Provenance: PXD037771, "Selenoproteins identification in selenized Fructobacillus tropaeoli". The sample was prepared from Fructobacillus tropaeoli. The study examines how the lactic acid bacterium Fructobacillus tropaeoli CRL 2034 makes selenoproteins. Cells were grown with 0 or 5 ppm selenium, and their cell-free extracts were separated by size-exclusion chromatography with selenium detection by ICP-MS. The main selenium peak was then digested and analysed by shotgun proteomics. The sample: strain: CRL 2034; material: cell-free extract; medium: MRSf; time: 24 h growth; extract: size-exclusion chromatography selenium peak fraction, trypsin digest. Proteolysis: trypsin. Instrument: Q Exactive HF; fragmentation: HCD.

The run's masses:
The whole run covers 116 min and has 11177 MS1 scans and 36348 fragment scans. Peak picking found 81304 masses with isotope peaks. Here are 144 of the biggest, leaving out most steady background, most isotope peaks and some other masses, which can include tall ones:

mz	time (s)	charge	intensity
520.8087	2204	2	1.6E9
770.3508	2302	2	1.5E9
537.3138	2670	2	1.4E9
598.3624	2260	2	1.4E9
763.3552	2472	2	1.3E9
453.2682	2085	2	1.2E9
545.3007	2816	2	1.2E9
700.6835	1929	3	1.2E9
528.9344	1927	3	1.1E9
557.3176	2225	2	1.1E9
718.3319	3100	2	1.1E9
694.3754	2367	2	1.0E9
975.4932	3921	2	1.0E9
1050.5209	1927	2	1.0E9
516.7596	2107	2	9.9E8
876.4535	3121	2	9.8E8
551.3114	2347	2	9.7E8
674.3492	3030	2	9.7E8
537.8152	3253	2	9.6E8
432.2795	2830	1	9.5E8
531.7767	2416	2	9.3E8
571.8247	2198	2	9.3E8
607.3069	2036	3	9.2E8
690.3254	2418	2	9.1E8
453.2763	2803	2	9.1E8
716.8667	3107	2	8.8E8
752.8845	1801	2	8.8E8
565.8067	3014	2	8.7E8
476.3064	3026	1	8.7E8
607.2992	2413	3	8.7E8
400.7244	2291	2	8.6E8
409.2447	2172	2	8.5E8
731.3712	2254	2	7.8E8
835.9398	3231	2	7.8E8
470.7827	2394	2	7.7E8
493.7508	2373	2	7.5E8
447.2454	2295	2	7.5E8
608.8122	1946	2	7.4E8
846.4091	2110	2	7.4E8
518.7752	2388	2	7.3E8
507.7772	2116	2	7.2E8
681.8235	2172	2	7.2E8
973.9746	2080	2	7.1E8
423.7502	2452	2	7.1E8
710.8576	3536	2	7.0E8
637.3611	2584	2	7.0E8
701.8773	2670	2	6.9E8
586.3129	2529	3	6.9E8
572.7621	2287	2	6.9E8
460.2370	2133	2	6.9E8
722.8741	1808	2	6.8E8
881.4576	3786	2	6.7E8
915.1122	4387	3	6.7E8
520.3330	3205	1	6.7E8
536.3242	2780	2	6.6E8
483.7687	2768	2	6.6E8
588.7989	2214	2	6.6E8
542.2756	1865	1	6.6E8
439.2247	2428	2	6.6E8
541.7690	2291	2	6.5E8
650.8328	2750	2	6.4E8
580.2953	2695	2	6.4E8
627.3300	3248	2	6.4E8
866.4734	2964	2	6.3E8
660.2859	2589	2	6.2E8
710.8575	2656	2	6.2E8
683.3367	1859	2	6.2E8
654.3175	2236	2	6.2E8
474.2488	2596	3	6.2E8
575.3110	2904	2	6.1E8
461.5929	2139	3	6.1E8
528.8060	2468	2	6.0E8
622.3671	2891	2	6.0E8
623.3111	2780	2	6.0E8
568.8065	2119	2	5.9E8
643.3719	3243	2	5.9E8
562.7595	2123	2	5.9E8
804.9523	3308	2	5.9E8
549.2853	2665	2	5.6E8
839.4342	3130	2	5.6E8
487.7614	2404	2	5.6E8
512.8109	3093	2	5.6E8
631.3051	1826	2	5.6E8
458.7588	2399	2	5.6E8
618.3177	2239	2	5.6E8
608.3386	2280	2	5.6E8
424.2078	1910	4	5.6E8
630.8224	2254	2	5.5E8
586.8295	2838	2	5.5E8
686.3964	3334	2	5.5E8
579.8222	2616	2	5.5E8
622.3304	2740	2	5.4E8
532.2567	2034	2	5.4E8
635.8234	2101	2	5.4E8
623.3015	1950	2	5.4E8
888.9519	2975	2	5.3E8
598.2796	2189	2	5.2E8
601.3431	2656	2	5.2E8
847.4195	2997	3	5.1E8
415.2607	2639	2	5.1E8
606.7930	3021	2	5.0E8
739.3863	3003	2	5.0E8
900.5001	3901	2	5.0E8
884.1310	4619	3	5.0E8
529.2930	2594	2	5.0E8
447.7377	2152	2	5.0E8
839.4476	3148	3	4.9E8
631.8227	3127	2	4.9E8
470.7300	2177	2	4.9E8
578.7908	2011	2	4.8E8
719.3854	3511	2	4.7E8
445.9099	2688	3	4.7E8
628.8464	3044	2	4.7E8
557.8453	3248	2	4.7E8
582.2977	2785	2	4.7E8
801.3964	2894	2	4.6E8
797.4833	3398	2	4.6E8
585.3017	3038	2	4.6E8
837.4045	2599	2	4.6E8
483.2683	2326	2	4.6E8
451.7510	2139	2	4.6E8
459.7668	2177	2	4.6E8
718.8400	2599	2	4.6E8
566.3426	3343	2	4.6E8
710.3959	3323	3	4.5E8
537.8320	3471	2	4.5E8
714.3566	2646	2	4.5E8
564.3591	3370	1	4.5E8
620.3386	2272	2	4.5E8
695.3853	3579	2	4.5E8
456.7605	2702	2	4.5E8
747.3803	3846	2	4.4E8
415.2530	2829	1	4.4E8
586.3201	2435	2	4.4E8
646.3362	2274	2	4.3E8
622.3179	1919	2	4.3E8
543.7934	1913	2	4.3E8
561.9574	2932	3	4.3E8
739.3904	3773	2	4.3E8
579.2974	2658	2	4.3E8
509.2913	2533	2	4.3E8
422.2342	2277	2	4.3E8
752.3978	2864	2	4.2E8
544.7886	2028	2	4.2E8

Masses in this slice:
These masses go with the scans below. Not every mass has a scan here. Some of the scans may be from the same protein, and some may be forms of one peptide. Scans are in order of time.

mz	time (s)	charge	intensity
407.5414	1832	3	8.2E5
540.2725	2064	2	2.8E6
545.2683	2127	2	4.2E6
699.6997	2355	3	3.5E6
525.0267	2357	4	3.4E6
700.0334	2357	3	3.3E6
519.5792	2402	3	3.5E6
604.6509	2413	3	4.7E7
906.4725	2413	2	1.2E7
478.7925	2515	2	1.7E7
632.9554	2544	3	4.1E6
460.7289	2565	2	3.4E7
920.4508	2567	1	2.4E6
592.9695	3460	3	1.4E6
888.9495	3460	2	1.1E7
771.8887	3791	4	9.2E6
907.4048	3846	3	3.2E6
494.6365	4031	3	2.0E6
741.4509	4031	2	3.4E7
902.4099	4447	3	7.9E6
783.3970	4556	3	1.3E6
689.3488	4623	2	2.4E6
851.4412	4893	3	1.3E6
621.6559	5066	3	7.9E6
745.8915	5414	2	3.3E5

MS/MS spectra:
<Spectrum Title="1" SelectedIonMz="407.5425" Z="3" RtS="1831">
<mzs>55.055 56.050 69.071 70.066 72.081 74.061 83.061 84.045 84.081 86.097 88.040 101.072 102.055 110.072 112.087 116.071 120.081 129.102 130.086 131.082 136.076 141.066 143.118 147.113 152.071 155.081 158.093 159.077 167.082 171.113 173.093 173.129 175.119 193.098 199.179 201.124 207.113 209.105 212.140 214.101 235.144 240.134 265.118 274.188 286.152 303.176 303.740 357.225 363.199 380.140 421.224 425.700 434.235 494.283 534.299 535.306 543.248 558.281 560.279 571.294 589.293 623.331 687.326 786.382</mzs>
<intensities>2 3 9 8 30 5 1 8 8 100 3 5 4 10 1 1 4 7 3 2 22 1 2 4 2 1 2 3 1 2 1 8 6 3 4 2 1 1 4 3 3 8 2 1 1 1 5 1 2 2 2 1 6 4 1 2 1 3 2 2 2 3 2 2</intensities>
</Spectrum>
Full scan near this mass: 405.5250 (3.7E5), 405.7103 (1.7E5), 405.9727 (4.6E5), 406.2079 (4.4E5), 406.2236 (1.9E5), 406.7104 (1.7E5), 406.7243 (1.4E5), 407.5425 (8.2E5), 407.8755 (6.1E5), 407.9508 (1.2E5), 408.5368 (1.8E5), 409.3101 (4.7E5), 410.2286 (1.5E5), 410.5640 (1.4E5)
Interpreted peaks: 175.12 y1, 274.19 y2, 421.22 y3, 558.28 y4, 687.33 y5, 425.70 y6^2, 171.11 b2, 534.30 b5, 158.09 y1-17, 357.23 y3-64, 494.28 y4-64, 623.33 y5-64, 143.12 a2, 131.08 int. GT-28, 141.07 int. GT-18, 159.08 int. GT, 173.13 int. TV-28, 201.12 int. TV, 72.08 imm(V), 74.06 imm(T), 84.05 imm(E-18), 86.10 imm(L/I), 102.06 imm(E), 110.07 imm(H), 112.09 imm(R-17), 136.08 imm(Y)
Peptide call: IGTVYEHM(ox)VR, probability 99%
Protein: Glycine--tRNA ligase beta subunit (glyS, A0A3F3GXN6)

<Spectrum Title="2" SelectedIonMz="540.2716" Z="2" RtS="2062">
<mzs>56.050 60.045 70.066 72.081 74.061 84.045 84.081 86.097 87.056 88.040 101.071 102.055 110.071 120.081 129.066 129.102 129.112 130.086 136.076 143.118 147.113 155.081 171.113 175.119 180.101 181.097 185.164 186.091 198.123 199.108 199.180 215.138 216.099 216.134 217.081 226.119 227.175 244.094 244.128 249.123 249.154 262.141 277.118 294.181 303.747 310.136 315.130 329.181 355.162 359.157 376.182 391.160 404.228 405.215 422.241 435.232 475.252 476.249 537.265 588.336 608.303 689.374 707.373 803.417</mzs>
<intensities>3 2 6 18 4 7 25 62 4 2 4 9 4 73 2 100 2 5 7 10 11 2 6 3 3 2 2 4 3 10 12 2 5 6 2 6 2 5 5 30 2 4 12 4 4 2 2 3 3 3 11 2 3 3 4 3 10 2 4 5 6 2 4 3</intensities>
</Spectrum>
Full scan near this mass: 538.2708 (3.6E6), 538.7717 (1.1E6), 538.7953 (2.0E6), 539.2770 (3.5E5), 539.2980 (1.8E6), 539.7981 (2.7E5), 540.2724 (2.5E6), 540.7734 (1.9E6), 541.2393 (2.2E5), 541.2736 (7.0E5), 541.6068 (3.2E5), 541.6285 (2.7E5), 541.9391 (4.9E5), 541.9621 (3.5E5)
Interpreted peaks: 147.11 y1, 262.14 y2, 376.18 y3, 475.25 y4, 588.34 y5, 689.37 y6, 803.42 y7, 277.12 b2, 391.16 b3, 129.10 y1-18, 130.09 y1-17, 244.13 y2-18, 359.16 y3-17, 249.12 a2, 215.14 int. TL, 216.10 int. NT, 244.09 int. EN, 329.18 int. NTL, 72.08 imm(V), 74.06 imm(T), 84.05 imm(E-18), 84.08 imm(K-17), 86.10 imm(L/I), 87.06 imm(N), 88.04 imm(D), 102.06 imm(E), 120.08 imm(F)
Peptide call: FENTLVNDK, probability 99%
Protein: Glycine--tRNA ligase beta subunit (glyS, A0A3F3GXN6)

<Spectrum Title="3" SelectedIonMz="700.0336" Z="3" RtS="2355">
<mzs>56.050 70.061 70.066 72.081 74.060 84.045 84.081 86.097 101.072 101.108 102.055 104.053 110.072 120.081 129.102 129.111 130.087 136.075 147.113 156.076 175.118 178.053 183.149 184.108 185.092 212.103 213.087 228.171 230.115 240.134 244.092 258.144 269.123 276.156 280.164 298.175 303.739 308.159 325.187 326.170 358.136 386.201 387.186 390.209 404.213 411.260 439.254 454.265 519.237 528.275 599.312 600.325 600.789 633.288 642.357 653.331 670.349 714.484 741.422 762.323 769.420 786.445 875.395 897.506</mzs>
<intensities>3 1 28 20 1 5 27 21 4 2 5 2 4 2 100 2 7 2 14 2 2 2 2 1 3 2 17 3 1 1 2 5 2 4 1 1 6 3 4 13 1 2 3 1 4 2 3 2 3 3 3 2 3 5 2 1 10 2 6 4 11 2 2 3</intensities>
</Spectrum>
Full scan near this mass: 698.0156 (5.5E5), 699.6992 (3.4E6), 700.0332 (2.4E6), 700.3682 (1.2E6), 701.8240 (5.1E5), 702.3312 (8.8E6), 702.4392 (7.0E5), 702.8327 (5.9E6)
Interpreted peaks: 147.11 y1, 74.06 y1^2, 276.16 y2, 404.21 y3, 519.24 y4, 633.29 y5, 762.32 y6, 875.40 y7, 600.79 y10^2, 528.28 b4, 599.31 b5, 670.35 b6, 769.42 b7, 897.51 b8, 129.10 y1-18, 130.09 y1-17, 258.14 y2-18, 386.20 y3-18, 387.19 y3-17, 269.12 b2-17, 653.33 b6-17, 102.06 a1, 642.36 a6, 741.42 a7, 185.09 int. PD-28, 213.09 int. PD, 228.17 int. VK, 244.09 int. EN, 326.17 int. PDL, 358.14 int. NDQ, 439.25 int. PDLL, 454.27 int. KPDL, 70.07 imm(P), 72.08 imm(V), 84.05 imm(E-18), 84.08 imm(K-17), 86.10 imm(L/I), 101.07 imm(Q), 101.11 imm(K)
Peptide call: ERIEAAVKPDLLENDQEK via the M+1 peak, probability 99%
Protein: Glycine--tRNA ligase beta subunit (glyS, A0A3F3GXN6)

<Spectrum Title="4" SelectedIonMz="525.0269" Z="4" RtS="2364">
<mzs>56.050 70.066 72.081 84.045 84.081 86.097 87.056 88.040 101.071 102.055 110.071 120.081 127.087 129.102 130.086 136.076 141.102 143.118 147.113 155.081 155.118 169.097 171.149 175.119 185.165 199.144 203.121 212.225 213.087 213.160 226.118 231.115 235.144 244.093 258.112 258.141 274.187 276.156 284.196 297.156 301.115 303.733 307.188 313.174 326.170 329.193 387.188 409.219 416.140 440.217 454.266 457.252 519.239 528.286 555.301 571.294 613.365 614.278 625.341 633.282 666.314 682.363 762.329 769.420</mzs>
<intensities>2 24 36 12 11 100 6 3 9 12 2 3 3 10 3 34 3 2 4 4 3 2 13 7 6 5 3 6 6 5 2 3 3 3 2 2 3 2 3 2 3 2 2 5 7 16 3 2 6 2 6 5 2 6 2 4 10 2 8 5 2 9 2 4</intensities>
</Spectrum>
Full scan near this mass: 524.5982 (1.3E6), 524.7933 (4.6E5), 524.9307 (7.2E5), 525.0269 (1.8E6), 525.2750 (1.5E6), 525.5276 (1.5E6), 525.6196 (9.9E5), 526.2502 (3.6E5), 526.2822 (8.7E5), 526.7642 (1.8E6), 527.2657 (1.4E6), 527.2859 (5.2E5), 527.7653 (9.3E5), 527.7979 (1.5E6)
Interpreted peaks: 147.11 y1, 276.16 y2, 519.24 y4, 633.28 y5, 762.33 y6, 528.29 b4, 769.42 b7, 555.30 b10^2, 129.10 y1-18, 130.09 y1-17, 258.14 y2-18, 387.19 y3-17, 102.06 a1, 213.09 int. PD, 244.09 int. EN, 326.17 int. PDL, 454.27 int. KPDL, 70.07 imm(P), 72.08 imm(V), 84.05 imm(E-18), 84.08 imm(K-17), 86.10 imm(L/I), 87.06 imm(N), 88.04 imm(D), 101.07 imm(Q)
Peptide call: ERIEAAVKPDLLENDQEK, probability 90%
Protein: Glycine--tRNA ligase beta subunit (glyS, A0A3F3GXN6)

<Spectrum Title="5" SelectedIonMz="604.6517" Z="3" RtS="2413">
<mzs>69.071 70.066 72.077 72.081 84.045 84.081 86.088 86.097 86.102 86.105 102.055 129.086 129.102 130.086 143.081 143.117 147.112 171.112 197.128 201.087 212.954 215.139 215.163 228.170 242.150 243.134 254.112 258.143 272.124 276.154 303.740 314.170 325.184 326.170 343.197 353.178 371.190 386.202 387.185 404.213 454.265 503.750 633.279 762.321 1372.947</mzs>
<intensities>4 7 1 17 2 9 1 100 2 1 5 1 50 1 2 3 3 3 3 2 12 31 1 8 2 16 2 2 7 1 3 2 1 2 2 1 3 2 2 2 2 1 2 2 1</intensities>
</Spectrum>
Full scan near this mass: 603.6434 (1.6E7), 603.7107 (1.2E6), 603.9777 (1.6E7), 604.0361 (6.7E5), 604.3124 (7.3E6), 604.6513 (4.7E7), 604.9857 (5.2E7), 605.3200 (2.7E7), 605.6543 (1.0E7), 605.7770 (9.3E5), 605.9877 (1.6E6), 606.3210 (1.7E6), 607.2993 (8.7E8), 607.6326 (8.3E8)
Relative to scan 4, the neutral mass is about 285.15 Da lighter. Recurring here: scan 4's y1, y2, y5 and y6. Moved by the same mass: that scan's b4 to 243.13 (b2 here).
Interpreted peaks: 147.11 y1, 276.15 y2, 404.21 y3, 633.28 y5, 762.32 y6, 243.13 b2, 314.17 b3, 129.10 y1-18, 130.09 y1-17, 258.14 y2-18, 386.20 y3-18, 387.19 y3-17, 215.14 a2, 143.08 int. AA, 143.12 int. AV-28, 171.11 int. AV, 201.09 int. EA, 228.17 int. VK, 242.15 int. AAV, 254.11 int. EAA-18, 272.12 int. EAA, 326.17 int. PDL, 371.19 int. EAAV, 454.27 int. KPDL, 70.07 imm(P), 72.08 imm(V), 84.05 imm(E-18), 84.08 imm(K-17), 86.10 imm(L/I), 102.06 imm(E)
Peptide call: IEAAVKPDLLENDQEK, probability 90%
Protein: Glycine--tRNA ligase beta subunit (glyS, A0A3F3GXN6)

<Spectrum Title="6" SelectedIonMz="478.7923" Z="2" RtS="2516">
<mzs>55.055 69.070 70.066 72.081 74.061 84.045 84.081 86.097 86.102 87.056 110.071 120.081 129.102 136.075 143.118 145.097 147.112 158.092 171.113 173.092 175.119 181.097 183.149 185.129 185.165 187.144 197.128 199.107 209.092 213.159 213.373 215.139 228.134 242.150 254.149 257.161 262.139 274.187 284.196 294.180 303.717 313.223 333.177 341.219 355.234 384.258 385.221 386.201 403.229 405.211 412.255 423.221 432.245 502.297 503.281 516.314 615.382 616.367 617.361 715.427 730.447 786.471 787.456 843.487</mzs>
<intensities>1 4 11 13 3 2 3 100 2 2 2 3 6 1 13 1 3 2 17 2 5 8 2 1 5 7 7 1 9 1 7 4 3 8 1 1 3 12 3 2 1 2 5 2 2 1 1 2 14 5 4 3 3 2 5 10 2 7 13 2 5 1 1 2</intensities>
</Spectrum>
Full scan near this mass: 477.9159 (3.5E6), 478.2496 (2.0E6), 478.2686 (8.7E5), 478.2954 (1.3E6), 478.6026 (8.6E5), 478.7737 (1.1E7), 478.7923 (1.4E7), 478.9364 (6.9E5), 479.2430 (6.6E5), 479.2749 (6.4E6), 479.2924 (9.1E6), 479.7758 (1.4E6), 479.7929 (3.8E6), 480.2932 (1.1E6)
Interpreted peaks: 147.11 y1, 262.14 y2, 333.18 y3, 432.25 y4, 503.28 y5, 616.37 y6, 715.43 y7, 786.47 y8, 843.49 y9, 171.11 b2, 242.15 b3, 341.22 b4, 129.10 y1-18, 385.22 y8-17^2, 143.12 a2, 313.22 a4, 185.13 int. LA, 185.17 int. VL-28, 213.16 int. VL, 228.13 int. GAV, 284.20 int. AVL, 355.23 int. AVLA, 72.08 imm(V), 84.08 imm(K-17), 86.10 imm(L/I)
Peptide call: IGAVLAVADK, probability 99%
Protein: Glycine--tRNA ligase beta subunit (glyS, A0A3F3GXN6)
Probably co-isolated: EPLTIEVR [z=2] - 175.12 y1, 274.19 y2, 403.23 y3, 516.31 y4, 617.36 y5, 730.45 y6

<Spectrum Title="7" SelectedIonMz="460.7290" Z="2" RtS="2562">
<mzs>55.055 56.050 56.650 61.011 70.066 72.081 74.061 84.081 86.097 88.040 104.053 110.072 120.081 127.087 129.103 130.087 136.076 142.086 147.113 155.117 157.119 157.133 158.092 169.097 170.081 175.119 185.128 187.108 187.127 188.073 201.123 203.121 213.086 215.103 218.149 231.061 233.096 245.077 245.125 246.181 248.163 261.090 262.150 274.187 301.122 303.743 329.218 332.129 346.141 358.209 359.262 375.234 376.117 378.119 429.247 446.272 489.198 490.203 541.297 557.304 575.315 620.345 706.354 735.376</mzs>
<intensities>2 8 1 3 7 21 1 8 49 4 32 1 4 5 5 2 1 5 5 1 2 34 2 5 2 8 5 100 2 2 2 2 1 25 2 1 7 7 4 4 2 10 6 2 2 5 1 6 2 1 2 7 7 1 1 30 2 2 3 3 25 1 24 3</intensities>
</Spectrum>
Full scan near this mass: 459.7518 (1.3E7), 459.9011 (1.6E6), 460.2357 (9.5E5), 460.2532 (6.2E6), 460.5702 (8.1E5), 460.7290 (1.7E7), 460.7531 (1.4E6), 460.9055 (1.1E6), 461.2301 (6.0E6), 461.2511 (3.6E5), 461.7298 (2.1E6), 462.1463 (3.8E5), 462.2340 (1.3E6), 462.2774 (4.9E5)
Interpreted peaks: 175.12 y1, 262.15 y2, 375.23 y3, 446.27 y4, 575.32 y5, 706.35 y6, 215.10 b2, 346.14 b3, 158.09 y1-17, 245.13 y2-17, 358.21 y3-17, 429.25 y4-17, 557.30 y5-18, 88.04 a1, 187.11 a2, 157.13 int. AL-28, 185.13 int. AL, 201.12 int. LS, 233.10 int. ME-28, 261.09 int. ME, 332.13 int. MEA, 72.08 imm(V), 86.10 imm(L/I), 104.05 imm(M)
Peptide call: DVMEALSR, probability 99%
Protein: Glycine--tRNA ligase beta subunit (glyS, A0A3F3GXN6)

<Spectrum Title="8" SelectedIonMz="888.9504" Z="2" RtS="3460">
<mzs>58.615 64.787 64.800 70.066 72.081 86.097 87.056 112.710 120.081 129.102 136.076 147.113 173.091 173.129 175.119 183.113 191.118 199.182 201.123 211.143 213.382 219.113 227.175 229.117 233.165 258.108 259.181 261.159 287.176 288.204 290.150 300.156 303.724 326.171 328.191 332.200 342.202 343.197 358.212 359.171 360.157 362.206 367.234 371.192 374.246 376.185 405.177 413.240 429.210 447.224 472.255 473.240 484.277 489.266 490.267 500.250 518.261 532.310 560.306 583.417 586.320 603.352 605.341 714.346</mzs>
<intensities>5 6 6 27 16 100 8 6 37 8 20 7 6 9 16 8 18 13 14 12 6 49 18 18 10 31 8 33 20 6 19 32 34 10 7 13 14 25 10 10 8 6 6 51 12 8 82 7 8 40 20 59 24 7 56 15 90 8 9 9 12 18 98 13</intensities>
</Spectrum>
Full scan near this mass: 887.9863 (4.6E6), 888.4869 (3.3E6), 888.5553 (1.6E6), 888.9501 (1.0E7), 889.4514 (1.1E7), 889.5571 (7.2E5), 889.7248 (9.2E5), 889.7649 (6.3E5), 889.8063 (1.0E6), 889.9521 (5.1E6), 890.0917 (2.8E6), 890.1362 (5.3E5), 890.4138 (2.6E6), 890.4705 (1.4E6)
Interpreted peaks: 175.12 y1, 288.20 y2, 605.34 y5, 219.11 b2, 290.15 b3, 405.18 b4, 518.26 b5, 500.25 b5-18, 191.12 a2, 490.27 a5, 199.18 int. LI-28, 201.12 int. DL-28, 211.14 int. IP, 227.18 int. LI, 229.12 int. DL, 258.11 int. AAD, 300.16 int. ADL, 342.20 int. DLI, 371.19 int. AADL, 413.24 int. ADLI, 70.07 imm(P), 86.10 imm(L/I), 87.06 imm(N), 120.08 imm(F), 136.08 imm(Y)
Peptide call: FAADLIPSGANDPYGLR, probability 85%
Protein: Glycine--tRNA ligase beta subunit (glyS, A0A3F3GXN6)

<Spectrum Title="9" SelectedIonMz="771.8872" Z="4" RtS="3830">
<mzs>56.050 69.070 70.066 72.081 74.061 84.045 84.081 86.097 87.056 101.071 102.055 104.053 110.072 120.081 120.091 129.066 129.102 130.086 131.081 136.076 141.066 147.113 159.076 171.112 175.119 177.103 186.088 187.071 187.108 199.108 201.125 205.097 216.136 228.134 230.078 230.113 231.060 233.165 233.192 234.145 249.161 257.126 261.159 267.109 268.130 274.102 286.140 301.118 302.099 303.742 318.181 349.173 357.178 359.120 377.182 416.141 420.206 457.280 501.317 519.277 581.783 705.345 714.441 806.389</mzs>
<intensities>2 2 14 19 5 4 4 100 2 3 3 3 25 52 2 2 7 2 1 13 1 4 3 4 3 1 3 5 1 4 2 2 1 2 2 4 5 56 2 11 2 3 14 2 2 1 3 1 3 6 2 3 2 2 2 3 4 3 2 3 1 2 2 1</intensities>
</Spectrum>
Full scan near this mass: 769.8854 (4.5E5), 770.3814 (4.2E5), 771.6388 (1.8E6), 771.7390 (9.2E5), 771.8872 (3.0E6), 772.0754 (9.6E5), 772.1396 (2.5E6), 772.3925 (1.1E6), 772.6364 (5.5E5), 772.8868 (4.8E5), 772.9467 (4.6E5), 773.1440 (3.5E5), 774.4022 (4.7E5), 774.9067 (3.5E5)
Interpreted peaks: 147.11 y1, 74.06 y1^2, 234.15 y2, 349.17 y3, 420.21 y4, 519.28 y5, 705.35 y7, 806.39 y8, 581.78 y12^2, 261.16 b2, 318.18 b3, 129.10 y1-18, 130.09 y1-17, 216.14 y2-18, 233.17 a2, 131.08 int. SA-28, 141.07 int. SA-18, 159.08 int. SA, 171.11 int. VA, 177.10 int. FG-28, 187.07 int. GE, 199.11 int. PT, 205.10 int. FG, 230.08 int. ND, 230.11 int. ATG, 267.11 int. EH, 268.13 int. PTS-18, 274.10 int. ADS, 286.14 int. PTS, 357.18 int. PTSA, 359.12 int. END, 416.14 int. GEND, 70.07 imm(P), 72.08 imm(V), 84.05 imm(E-18), 84.08 imm(K-17), 86.10 imm(L/I), 87.06 imm(N), 102.06 imm(E), 110.07 imm(H), 120.08 imm(F), 136.08 imm(Y)
Peptide call: LFGENDVVAHAILEHYLPTSATGEVADSK via the M+1 peak, probability 65%; alternatively LFGEN(deam)DVVAHAILEHYLPTSATGEVADSK, probability 25%
The extra dalton could be deamidation or an isotope peak.
Protein: Glycine--tRNA ligase beta subunit (glyS, A0A3F3GXN6)

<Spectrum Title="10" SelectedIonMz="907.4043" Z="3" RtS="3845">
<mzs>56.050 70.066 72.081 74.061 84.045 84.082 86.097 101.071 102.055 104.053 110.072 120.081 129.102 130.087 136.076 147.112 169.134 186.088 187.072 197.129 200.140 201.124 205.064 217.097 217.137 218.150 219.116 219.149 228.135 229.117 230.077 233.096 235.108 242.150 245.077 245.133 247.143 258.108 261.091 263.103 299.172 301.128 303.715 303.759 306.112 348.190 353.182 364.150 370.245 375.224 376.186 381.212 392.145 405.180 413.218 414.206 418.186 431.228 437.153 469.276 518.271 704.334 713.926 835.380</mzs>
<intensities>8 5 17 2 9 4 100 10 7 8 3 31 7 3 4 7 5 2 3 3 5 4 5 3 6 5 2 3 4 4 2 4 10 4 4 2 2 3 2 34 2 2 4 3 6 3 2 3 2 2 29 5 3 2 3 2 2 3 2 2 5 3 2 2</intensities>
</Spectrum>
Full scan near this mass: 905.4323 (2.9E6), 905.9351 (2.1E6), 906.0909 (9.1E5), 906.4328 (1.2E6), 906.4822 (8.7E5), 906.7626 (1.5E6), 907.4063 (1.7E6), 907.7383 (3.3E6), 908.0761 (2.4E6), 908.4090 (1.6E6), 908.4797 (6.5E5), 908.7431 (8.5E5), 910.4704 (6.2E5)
Interpreted peaks: 147.11 y1, 74.06 y1^2, 218.15 y2, 381.21 y3, 518.27 y4, 704.33 y6, 835.38 y7, 418.19 y7^2, 263.10 b2, 376.19 b3, 129.10 y1-18, 130.09 y1-17, 200.14 y2-18, 201.12 y2-17, 235.11 a2, 348.19 a3, 186.09 int. QG, 187.07 int. GE, 205.06 int. GM(ox), 217.14 int. LM-28, 229.12 int. DL, 233.10 int. MT, 242.15 int. LQ, 245.08 int. DE, 245.13 int. LM, 299.17 int. LQG, 301.13 int. HY, 306.11 int. TGM(ox), 392.15 int. EFD, 405.18 int. TGM(ox)V, 437.15 int. MTGM(ox), 72.08 imm(V), 84.05 imm(E-18), 84.08 imm(K-17), 86.10 imm(L/I), 101.07 imm(Q), 102.06 imm(E), 104.05 imm(M), 110.07 imm(H), 120.08 imm(F), 136.08 imm(Y)
Peptide call: FDLMTGM(ox)VGEFDELQGVMGEHYAK, probability 55%; alternatively FDLM(ox)TGMVGEFDELQGVMGEHYAK, probability 25%; alternatively FDLMTGMVGEFDELQGVM(ox)GEHYAK, probability 5%
Too few site-determining ions to place the modification firmly.
Protein: Glycine--tRNA ligase beta subunit (glyS, A0A3F3GXN6)

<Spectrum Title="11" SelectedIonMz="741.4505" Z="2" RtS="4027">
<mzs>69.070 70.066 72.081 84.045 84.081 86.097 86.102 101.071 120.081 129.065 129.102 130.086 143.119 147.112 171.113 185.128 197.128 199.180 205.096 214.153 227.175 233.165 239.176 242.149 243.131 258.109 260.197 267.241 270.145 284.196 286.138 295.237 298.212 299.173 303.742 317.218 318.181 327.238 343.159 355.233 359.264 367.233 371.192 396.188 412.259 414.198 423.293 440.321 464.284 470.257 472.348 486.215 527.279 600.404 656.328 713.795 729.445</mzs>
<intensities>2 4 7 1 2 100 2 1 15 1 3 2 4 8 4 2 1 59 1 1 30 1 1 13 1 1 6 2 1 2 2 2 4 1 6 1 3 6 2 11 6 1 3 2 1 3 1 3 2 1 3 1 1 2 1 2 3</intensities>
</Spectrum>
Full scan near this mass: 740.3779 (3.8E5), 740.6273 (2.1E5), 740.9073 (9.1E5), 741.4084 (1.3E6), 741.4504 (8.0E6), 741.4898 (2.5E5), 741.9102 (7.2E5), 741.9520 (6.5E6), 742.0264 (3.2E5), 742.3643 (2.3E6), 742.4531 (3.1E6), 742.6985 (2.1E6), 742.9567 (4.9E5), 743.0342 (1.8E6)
Interpreted peaks: 147.11 y1, 260.20 y2, 359.26 y3, 472.35 y4, 600.40 y5, 729.45 y6, 227.18 b2, 298.21 b3, 355.23 b4, 129.10 y1-18, 130.09 y1-17, 199.18 a2, 327.24 a4, 129.07 int. AG, 143.12 int. GL-28, 171.11 int. GL, 185.13 int. IA, 214.15 int. QI-28, 242.15 int. QI, 243.13 int. IE, 258.11 int. EQ, 286.14 int. LGD, 299.17 int. AGLG, 343.16 int. GLGD, 371.19 int. IEQ, 470.26 int. EQIV, 486.22 int. DIEQ, 72.08 imm(V), 84.05 imm(E-18), 84.08 imm(K-17), 86.10 imm(L/I), 101.07 imm(Q)
Peptide call: LIAGLGDIEQIVIK, probability 99%
Protein: Glycine--tRNA ligase beta subunit (glyS, A0A3F3GXN6)

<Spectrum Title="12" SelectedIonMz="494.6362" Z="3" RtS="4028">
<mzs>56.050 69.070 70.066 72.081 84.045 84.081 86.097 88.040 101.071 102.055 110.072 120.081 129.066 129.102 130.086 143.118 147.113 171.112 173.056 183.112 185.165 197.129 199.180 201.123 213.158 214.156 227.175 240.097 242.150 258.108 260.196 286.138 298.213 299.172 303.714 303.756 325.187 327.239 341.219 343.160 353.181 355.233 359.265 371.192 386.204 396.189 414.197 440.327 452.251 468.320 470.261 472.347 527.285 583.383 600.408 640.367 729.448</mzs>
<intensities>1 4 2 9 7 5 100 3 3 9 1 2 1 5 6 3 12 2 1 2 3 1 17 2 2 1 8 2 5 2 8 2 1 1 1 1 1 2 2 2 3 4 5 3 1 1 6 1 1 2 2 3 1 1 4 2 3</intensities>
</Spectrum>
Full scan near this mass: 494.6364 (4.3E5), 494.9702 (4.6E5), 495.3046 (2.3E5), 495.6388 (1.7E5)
Same neutral mass as scan 11, at another charge and at about the same time. Recurring here: scan 11's b3, b4, y1, y2, y3, y4, y5 and y6.
Interpreted peaks: 147.11 y1, 260.20 y2, 359.27 y3, 472.35 y4, 600.41 y5, 729.45 y6, 227.18 b2, 298.21 b3, 355.23 b4, 468.32 b5, 640.37 b7, 129.10 y1-18, 130.09 y1-17, 583.38 y5-17, 199.18 a2, 327.24 a4, 129.07 int. AG, 143.12 int. GL-28, 171.11 int. GL, 173.06 int. GD, 185.17 int. IV-28, 213.16 int. IV, 214.16 int. QI-28, 240.10 int. EQ-18, 242.15 int. QI, 258.11 int. EQ, 286.14 int. LGD, 299.17 int. AGLG, 341.22 int. QIV, 343.16 int. GLGD, 353.18 int. IEQ-18, 371.19 int. IEQ, 470.26 int. EQIV, 72.08 imm(V), 84.05 imm(E-18), 84.08 imm(K-17), 86.10 imm(L/I), 88.04 imm(D), 101.07 imm(Q), 102.06 imm(E)
Peptide call: LIAGLGDIEQIVIK, probability 99%
Protein: Glycine--tRNA ligase beta subunit (glyS, A0A3F3GXN6)

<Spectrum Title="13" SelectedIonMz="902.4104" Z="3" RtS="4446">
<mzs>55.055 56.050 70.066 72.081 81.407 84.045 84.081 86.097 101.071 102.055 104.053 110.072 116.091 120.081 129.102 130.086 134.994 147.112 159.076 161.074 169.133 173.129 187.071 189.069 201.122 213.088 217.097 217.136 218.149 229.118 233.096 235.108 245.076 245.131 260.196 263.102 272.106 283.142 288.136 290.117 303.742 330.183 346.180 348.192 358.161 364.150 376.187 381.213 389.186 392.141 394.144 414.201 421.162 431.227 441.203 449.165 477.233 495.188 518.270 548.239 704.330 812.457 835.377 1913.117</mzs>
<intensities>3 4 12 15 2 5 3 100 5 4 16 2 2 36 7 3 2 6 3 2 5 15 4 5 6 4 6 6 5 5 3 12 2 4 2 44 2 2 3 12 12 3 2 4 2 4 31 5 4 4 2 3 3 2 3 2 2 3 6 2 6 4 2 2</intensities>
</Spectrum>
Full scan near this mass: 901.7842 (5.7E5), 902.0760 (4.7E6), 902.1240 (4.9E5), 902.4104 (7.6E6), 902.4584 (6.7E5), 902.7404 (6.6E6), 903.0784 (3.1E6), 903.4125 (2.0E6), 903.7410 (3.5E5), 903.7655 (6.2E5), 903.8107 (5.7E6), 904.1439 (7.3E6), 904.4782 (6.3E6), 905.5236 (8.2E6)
Interpreted peaks: 147.11 y1, 218.15 y2, 381.21 y3, 518.27 y4, 704.33 y6, 835.38 y7, 263.10 b2, 376.19 b3, 129.10 y1-18, 130.09 y1-17, 201.12 y2-17, 235.11 a2, 348.19 a3, 159.08 int. TG, 161.07 int. GM-28, 187.07 int. GE, 189.07 int. GM, 217.14 int. LM-28, 229.12 int. DL, 233.10 int. MT, 245.08 int. DE, 245.13 int. LM, 272.11 int. MTG-18, 288.14 int. GMV, 290.12 int. MTG, 346.18 int. LMT, 358.16 int. DEL, 389.19 int. TGMV, 392.14 int. EFD, 449.17 int. GEFD, 72.08 imm(V), 84.05 imm(E-18), 84.08 imm(K-17), 86.10 imm(L/I), 101.07 imm(Q), 102.06 imm(E), 104.05 imm(M), 110.07 imm(H), 120.08 imm(F)
Peptide call: FDLMTGMVGEFDELQGVMGEHYAK via the M+1 peak, probability 90%
Protein: Glycine--tRNA ligase beta subunit (glyS, A0A3F3GXN6)

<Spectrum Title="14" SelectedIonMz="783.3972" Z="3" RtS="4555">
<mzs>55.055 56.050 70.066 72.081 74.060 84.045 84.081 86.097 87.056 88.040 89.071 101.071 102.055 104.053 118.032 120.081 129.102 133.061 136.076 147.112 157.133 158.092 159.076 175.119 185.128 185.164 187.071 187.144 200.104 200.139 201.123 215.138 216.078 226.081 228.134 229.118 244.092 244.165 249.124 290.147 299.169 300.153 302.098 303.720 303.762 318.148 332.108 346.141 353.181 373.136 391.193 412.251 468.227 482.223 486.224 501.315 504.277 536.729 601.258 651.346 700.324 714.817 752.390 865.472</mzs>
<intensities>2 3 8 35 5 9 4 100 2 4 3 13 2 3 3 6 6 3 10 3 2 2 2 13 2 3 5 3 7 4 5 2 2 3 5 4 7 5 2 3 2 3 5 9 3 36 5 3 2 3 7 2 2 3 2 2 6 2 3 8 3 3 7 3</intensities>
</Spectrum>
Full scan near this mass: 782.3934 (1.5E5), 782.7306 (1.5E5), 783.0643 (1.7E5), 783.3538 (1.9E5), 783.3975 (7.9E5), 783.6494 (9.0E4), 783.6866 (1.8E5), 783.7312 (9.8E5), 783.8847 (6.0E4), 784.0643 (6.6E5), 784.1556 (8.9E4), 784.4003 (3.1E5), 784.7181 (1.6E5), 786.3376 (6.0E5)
Interpreted peaks: 175.12 y1, 290.15 y2, 391.19 y3, 504.28 y4, 651.35 y5, 752.39 y6, 865.47 y7, 244.09 b2, 486.22 b4, 601.26 b5, 700.32 b6, 536.73 b10^2, 158.09 y1-17, 226.08 b2-18, 88.04 a1, 157.13 int. LA-28, 159.08 int. AD-28, 185.13 int. LA, 187.07 int. AD, 187.14 int. IT-28, 200.10 int. AQ, 200.14 int. QV-28, 201.12 int. DL-28, 215.14 int. IT, 228.13 int. QV, 229.12 int. DL, 249.12 int. TF, 299.17 int. AQV, 300.15 int. ADL, 302.10 int. DAD, 373.14 int. ADAD, 412.25 int. LAQV, 72.08 imm(V), 74.06 imm(T), 84.05 imm(Q-17), 84.08 imm(K-17), 86.10 imm(L/I), 87.06 imm(N), 101.07 imm(Q), 120.08 imm(F)
Peptide call: DQNKDVADADLAQVITFLTDR, probability 99%
Protein: Glycine--tRNA ligase beta subunit (glyS, A0A3F3GXN6)

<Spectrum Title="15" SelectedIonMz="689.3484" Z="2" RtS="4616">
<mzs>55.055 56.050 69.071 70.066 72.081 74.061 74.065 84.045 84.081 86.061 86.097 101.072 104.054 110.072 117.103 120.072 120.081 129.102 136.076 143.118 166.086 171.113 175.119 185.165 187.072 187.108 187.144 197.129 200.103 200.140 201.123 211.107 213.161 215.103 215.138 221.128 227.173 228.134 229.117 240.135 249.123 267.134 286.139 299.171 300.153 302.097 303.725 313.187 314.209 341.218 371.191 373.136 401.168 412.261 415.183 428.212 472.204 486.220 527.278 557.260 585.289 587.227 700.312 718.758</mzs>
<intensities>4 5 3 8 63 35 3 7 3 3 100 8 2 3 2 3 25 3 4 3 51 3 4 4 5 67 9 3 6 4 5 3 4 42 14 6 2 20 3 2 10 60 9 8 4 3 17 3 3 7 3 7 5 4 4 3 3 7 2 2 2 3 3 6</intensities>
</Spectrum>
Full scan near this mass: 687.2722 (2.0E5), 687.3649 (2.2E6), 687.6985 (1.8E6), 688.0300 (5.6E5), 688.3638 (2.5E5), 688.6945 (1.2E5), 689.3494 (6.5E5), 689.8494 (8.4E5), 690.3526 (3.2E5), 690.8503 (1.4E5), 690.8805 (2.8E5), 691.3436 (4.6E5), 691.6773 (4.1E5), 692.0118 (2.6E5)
Interpreted peaks: 166.09 y1, 267.13 y2, 215.10 b2, 286.14 b3, 401.17 b4, 472.20 b5, 587.23 b6, 700.31 b7, 249.12 y2-18, 187.11 a2, 143.12 int. VA-28, 171.11 int. VA, 185.17 int. VI-28, 187.07 int. AD, 187.14 int. IT-28, 197.13 int. IT-18, 200.10 int. AQ, 200.14 int. QV-28, 201.12 int. DL-28, 213.16 int. VI, 215.14 int. IT, 228.13 int. QV, 229.12 int. DL, 299.17 int. AQV, 300.15 int. ADL, 302.10 int. DAD, 313.19 int. LAQ, 314.21 int. VIT, 341.22 int. QVI, 371.19 int. ADLA, 373.14 int. ADAD, 415.18 int. DADL, 428.21 int. DLAQ, 72.08 imm(V), 74.06 imm(T), 84.05 imm(Q-17), 86.10 imm(L/I), 101.07 imm(Q), 120.08 imm(F)
Peptide call: DVADADLAQVITF, probability 99%
Protein: Glycine--tRNA ligase beta subunit (glyS, A0A3F3GXN6)

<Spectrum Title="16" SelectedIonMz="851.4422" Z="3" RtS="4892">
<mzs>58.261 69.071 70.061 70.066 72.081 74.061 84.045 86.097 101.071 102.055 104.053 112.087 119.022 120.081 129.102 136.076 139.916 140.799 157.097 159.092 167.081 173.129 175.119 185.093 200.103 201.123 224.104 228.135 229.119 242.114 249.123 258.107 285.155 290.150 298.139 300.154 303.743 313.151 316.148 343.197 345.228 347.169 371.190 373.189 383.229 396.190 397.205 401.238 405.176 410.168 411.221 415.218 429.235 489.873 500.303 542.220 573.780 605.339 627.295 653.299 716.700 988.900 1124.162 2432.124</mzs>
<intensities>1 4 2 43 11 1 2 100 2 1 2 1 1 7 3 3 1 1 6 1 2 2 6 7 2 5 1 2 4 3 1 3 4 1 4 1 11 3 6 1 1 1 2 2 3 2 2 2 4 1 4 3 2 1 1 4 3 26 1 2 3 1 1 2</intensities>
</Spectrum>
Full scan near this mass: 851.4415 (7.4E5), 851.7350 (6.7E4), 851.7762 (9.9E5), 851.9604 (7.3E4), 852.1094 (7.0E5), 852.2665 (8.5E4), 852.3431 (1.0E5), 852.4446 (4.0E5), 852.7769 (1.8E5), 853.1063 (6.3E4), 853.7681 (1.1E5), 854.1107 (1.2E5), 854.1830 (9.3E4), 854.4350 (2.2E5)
Interpreted peaks: 175.12 y1, 345.23 y3, 605.34 y5, 573.78 y11^2, 229.12 b2, 316.15 b3, 429.24 b4, 298.14 b3-18, 411.22 b4-18, 201.12 a2, 401.24 a4, 157.10 int. PS-28, 167.08 int. PS-18, 185.09 int. PS, 224.10 int. PSG-18, 242.11 int. PSG, 249.12 int. TF, 258.11 int. AAD, 290.15 int. FAA, 300.15 int. ADL, 313.15 int. PSGA, 371.19 int. AADL, 396.19 int. TFF, 405.18 int. FAAD, 415.22 int. DSIV, 542.22 int. PSGAND, 70.07 imm(P), 72.08 imm(V), 74.06 imm(T), 86.10 imm(L/I), 112.09 imm(R-17), 120.08 imm(F), 136.08 imm(Y)
Peptide call: LDSIVTFFAADLIPSGANDPYGLR, probability 90%
Protein: Glycine--tRNA ligase beta subunit (glyS, A0A3F3GXN6)

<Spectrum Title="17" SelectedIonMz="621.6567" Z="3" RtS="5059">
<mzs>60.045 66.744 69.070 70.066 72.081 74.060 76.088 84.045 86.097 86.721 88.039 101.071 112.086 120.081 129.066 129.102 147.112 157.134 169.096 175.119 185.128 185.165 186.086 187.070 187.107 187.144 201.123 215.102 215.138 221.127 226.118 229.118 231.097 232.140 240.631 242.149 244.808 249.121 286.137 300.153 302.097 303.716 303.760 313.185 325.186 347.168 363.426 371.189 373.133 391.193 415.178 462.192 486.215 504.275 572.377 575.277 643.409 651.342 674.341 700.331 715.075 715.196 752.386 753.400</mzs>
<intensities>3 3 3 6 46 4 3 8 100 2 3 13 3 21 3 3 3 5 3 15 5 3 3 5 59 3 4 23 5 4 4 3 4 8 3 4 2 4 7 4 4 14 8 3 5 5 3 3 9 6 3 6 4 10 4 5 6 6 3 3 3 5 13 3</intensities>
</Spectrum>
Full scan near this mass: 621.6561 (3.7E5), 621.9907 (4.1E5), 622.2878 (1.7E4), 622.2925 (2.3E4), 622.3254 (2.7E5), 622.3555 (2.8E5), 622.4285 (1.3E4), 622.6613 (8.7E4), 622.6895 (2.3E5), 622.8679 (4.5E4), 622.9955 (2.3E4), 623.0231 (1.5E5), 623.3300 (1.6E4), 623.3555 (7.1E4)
Relative to scan 14, the neutral mass is about 485.22 Da lighter. Recurring here: that scan's y1, y3, y4, y5 and y6. Shifted by that mass: scan 14's b6 to 215.10 (b2 here).
Interpreted peaks: 175.12 y1, 391.19 y3, 504.28 y4, 651.34 y5, 752.39 y6, 215.10 b2, 286.14 b3, 88.04 a1, 187.11 a2, 157.13 int. LA-28, 185.13 int. LA, 187.07 int. AD, 187.14 int. IT-28, 201.12 int. DL-28, 215.14 int. IT, 221.13 int. TF-28, 229.12 int. DL, 249.12 int. TF, 300.15 int. ADL, 302.10 int. DAD, 313.19 int. LAQ, 371.19 int. ADLA, 373.13 int. ADAD, 415.18 int. DADL, 72.08 imm(V), 74.06 imm(T), 84.05 imm(Q-17), 86.10 imm(L/I), 101.07 imm(Q), 112.09 imm(R-17), 120.08 imm(F)
Peptide call: DVADADLAQVITFLTDR, probability 90%
Protein: Glycine--tRNA ligase beta subunit (glyS, A0A3F3GXN6)

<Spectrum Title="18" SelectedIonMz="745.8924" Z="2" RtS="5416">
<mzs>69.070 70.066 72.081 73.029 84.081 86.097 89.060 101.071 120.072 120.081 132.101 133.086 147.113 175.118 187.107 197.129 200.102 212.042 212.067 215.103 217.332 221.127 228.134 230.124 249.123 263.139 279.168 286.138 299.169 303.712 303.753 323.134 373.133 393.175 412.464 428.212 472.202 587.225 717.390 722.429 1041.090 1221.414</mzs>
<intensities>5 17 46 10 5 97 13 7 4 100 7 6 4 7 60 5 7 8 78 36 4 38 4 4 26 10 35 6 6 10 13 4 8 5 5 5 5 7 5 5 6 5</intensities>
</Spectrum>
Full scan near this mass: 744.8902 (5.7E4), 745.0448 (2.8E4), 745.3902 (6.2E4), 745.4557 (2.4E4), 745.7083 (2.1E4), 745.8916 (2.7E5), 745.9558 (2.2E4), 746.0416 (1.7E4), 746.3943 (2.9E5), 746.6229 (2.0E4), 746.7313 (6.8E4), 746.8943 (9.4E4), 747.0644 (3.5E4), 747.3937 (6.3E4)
Against scan 15, this peptide measures about 113.09 Da heavier. The peaks in common include that scan's b2, b3, b5 and b6. Moved by the same mass: scan 15's y1 to 279.17 (y2 here).
Interpreted peaks: 132.10 y1, 279.17 y2, 215.10 b2, 286.14 b3, 472.20 b5, 587.23 b6, 187.11 a2, 200.10 int. AQ, 221.13 int. TF-28, 228.13 int. QV, 249.12 int. TF, 299.17 int. AQV, 373.13 int. ADAD, 428.21 int. DLAQ, 72.08 imm(V), 86.10 imm(L/I), 101.07 imm(Q), 120.08 imm(F)
Peptide call: DVADADLAQVITFL, probability 60%
Protein: Glycine--tRNA ligase beta subunit (glyS, A0A3F3GXN6), if the peptide is right

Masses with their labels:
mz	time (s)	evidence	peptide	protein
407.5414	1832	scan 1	IGTVYEHM(ox)VR	glyS
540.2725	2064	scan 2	FENTLVNDK	glyS
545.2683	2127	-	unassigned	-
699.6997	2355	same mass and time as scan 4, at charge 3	ERIEAAVKPDLLENDQEK	glyS
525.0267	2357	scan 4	ERIEAAVKPDLLENDQEK	glyS
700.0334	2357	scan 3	ERIEAAVKPDLLENDQEK via the M+1 peak	glyS
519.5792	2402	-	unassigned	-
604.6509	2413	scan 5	IEAAVKPDLLENDQEK	glyS
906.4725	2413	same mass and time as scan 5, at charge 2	IEAAVKPDLLENDQEK	glyS
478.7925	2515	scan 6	IGAVLAVADK	glyS
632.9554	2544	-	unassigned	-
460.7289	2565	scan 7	DVMEALSR	glyS
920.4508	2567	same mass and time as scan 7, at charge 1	DVMEALSR	glyS
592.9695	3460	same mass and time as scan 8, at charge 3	FAADLIPSGANDPYGLR	glyS
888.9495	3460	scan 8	FAADLIPSGANDPYGLR	glyS
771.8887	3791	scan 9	LFGENDVVAHAILEHYLPTSATGEVADSK via the M+1 peak (uncertain)	glyS
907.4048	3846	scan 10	FDLMTGM(ox)VGEFDELQGVMGEHYAK (site uncertain)	glyS
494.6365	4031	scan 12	LIAGLGDIEQIVIK	glyS
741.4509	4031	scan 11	LIAGLGDIEQIVIK	glyS
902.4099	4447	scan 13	FDLMTGMVGEFDELQGVMGEHYAK via the M+1 peak	glyS
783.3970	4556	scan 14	DQNKDVADADLAQVITFLTDR	glyS
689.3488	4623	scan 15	DVADADLAQVITF	glyS
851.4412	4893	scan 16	LDSIVTFFAADLIPSGANDPYGLR	glyS
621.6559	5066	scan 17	DVADADLAQVITFLTDR	glyS
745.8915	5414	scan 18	DVADADLAQVITFL (uncertain)	glyS, if the peptide is right

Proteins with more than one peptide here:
- Scans 1, 2, 3, 4, 5, 6, 7, 8, 9, 10, 11, 12, 13, 14, 15, 16 and 17: 14 peptides of Glycine--tRNA ligase beta subunit (glyS, A0A3F3GXN6). These scans cover residues 355-364, 395-481, 509-529, 577-584, 592-609, 646-654 and 672-685 of its 685 residues. Scan 18 may belong here too.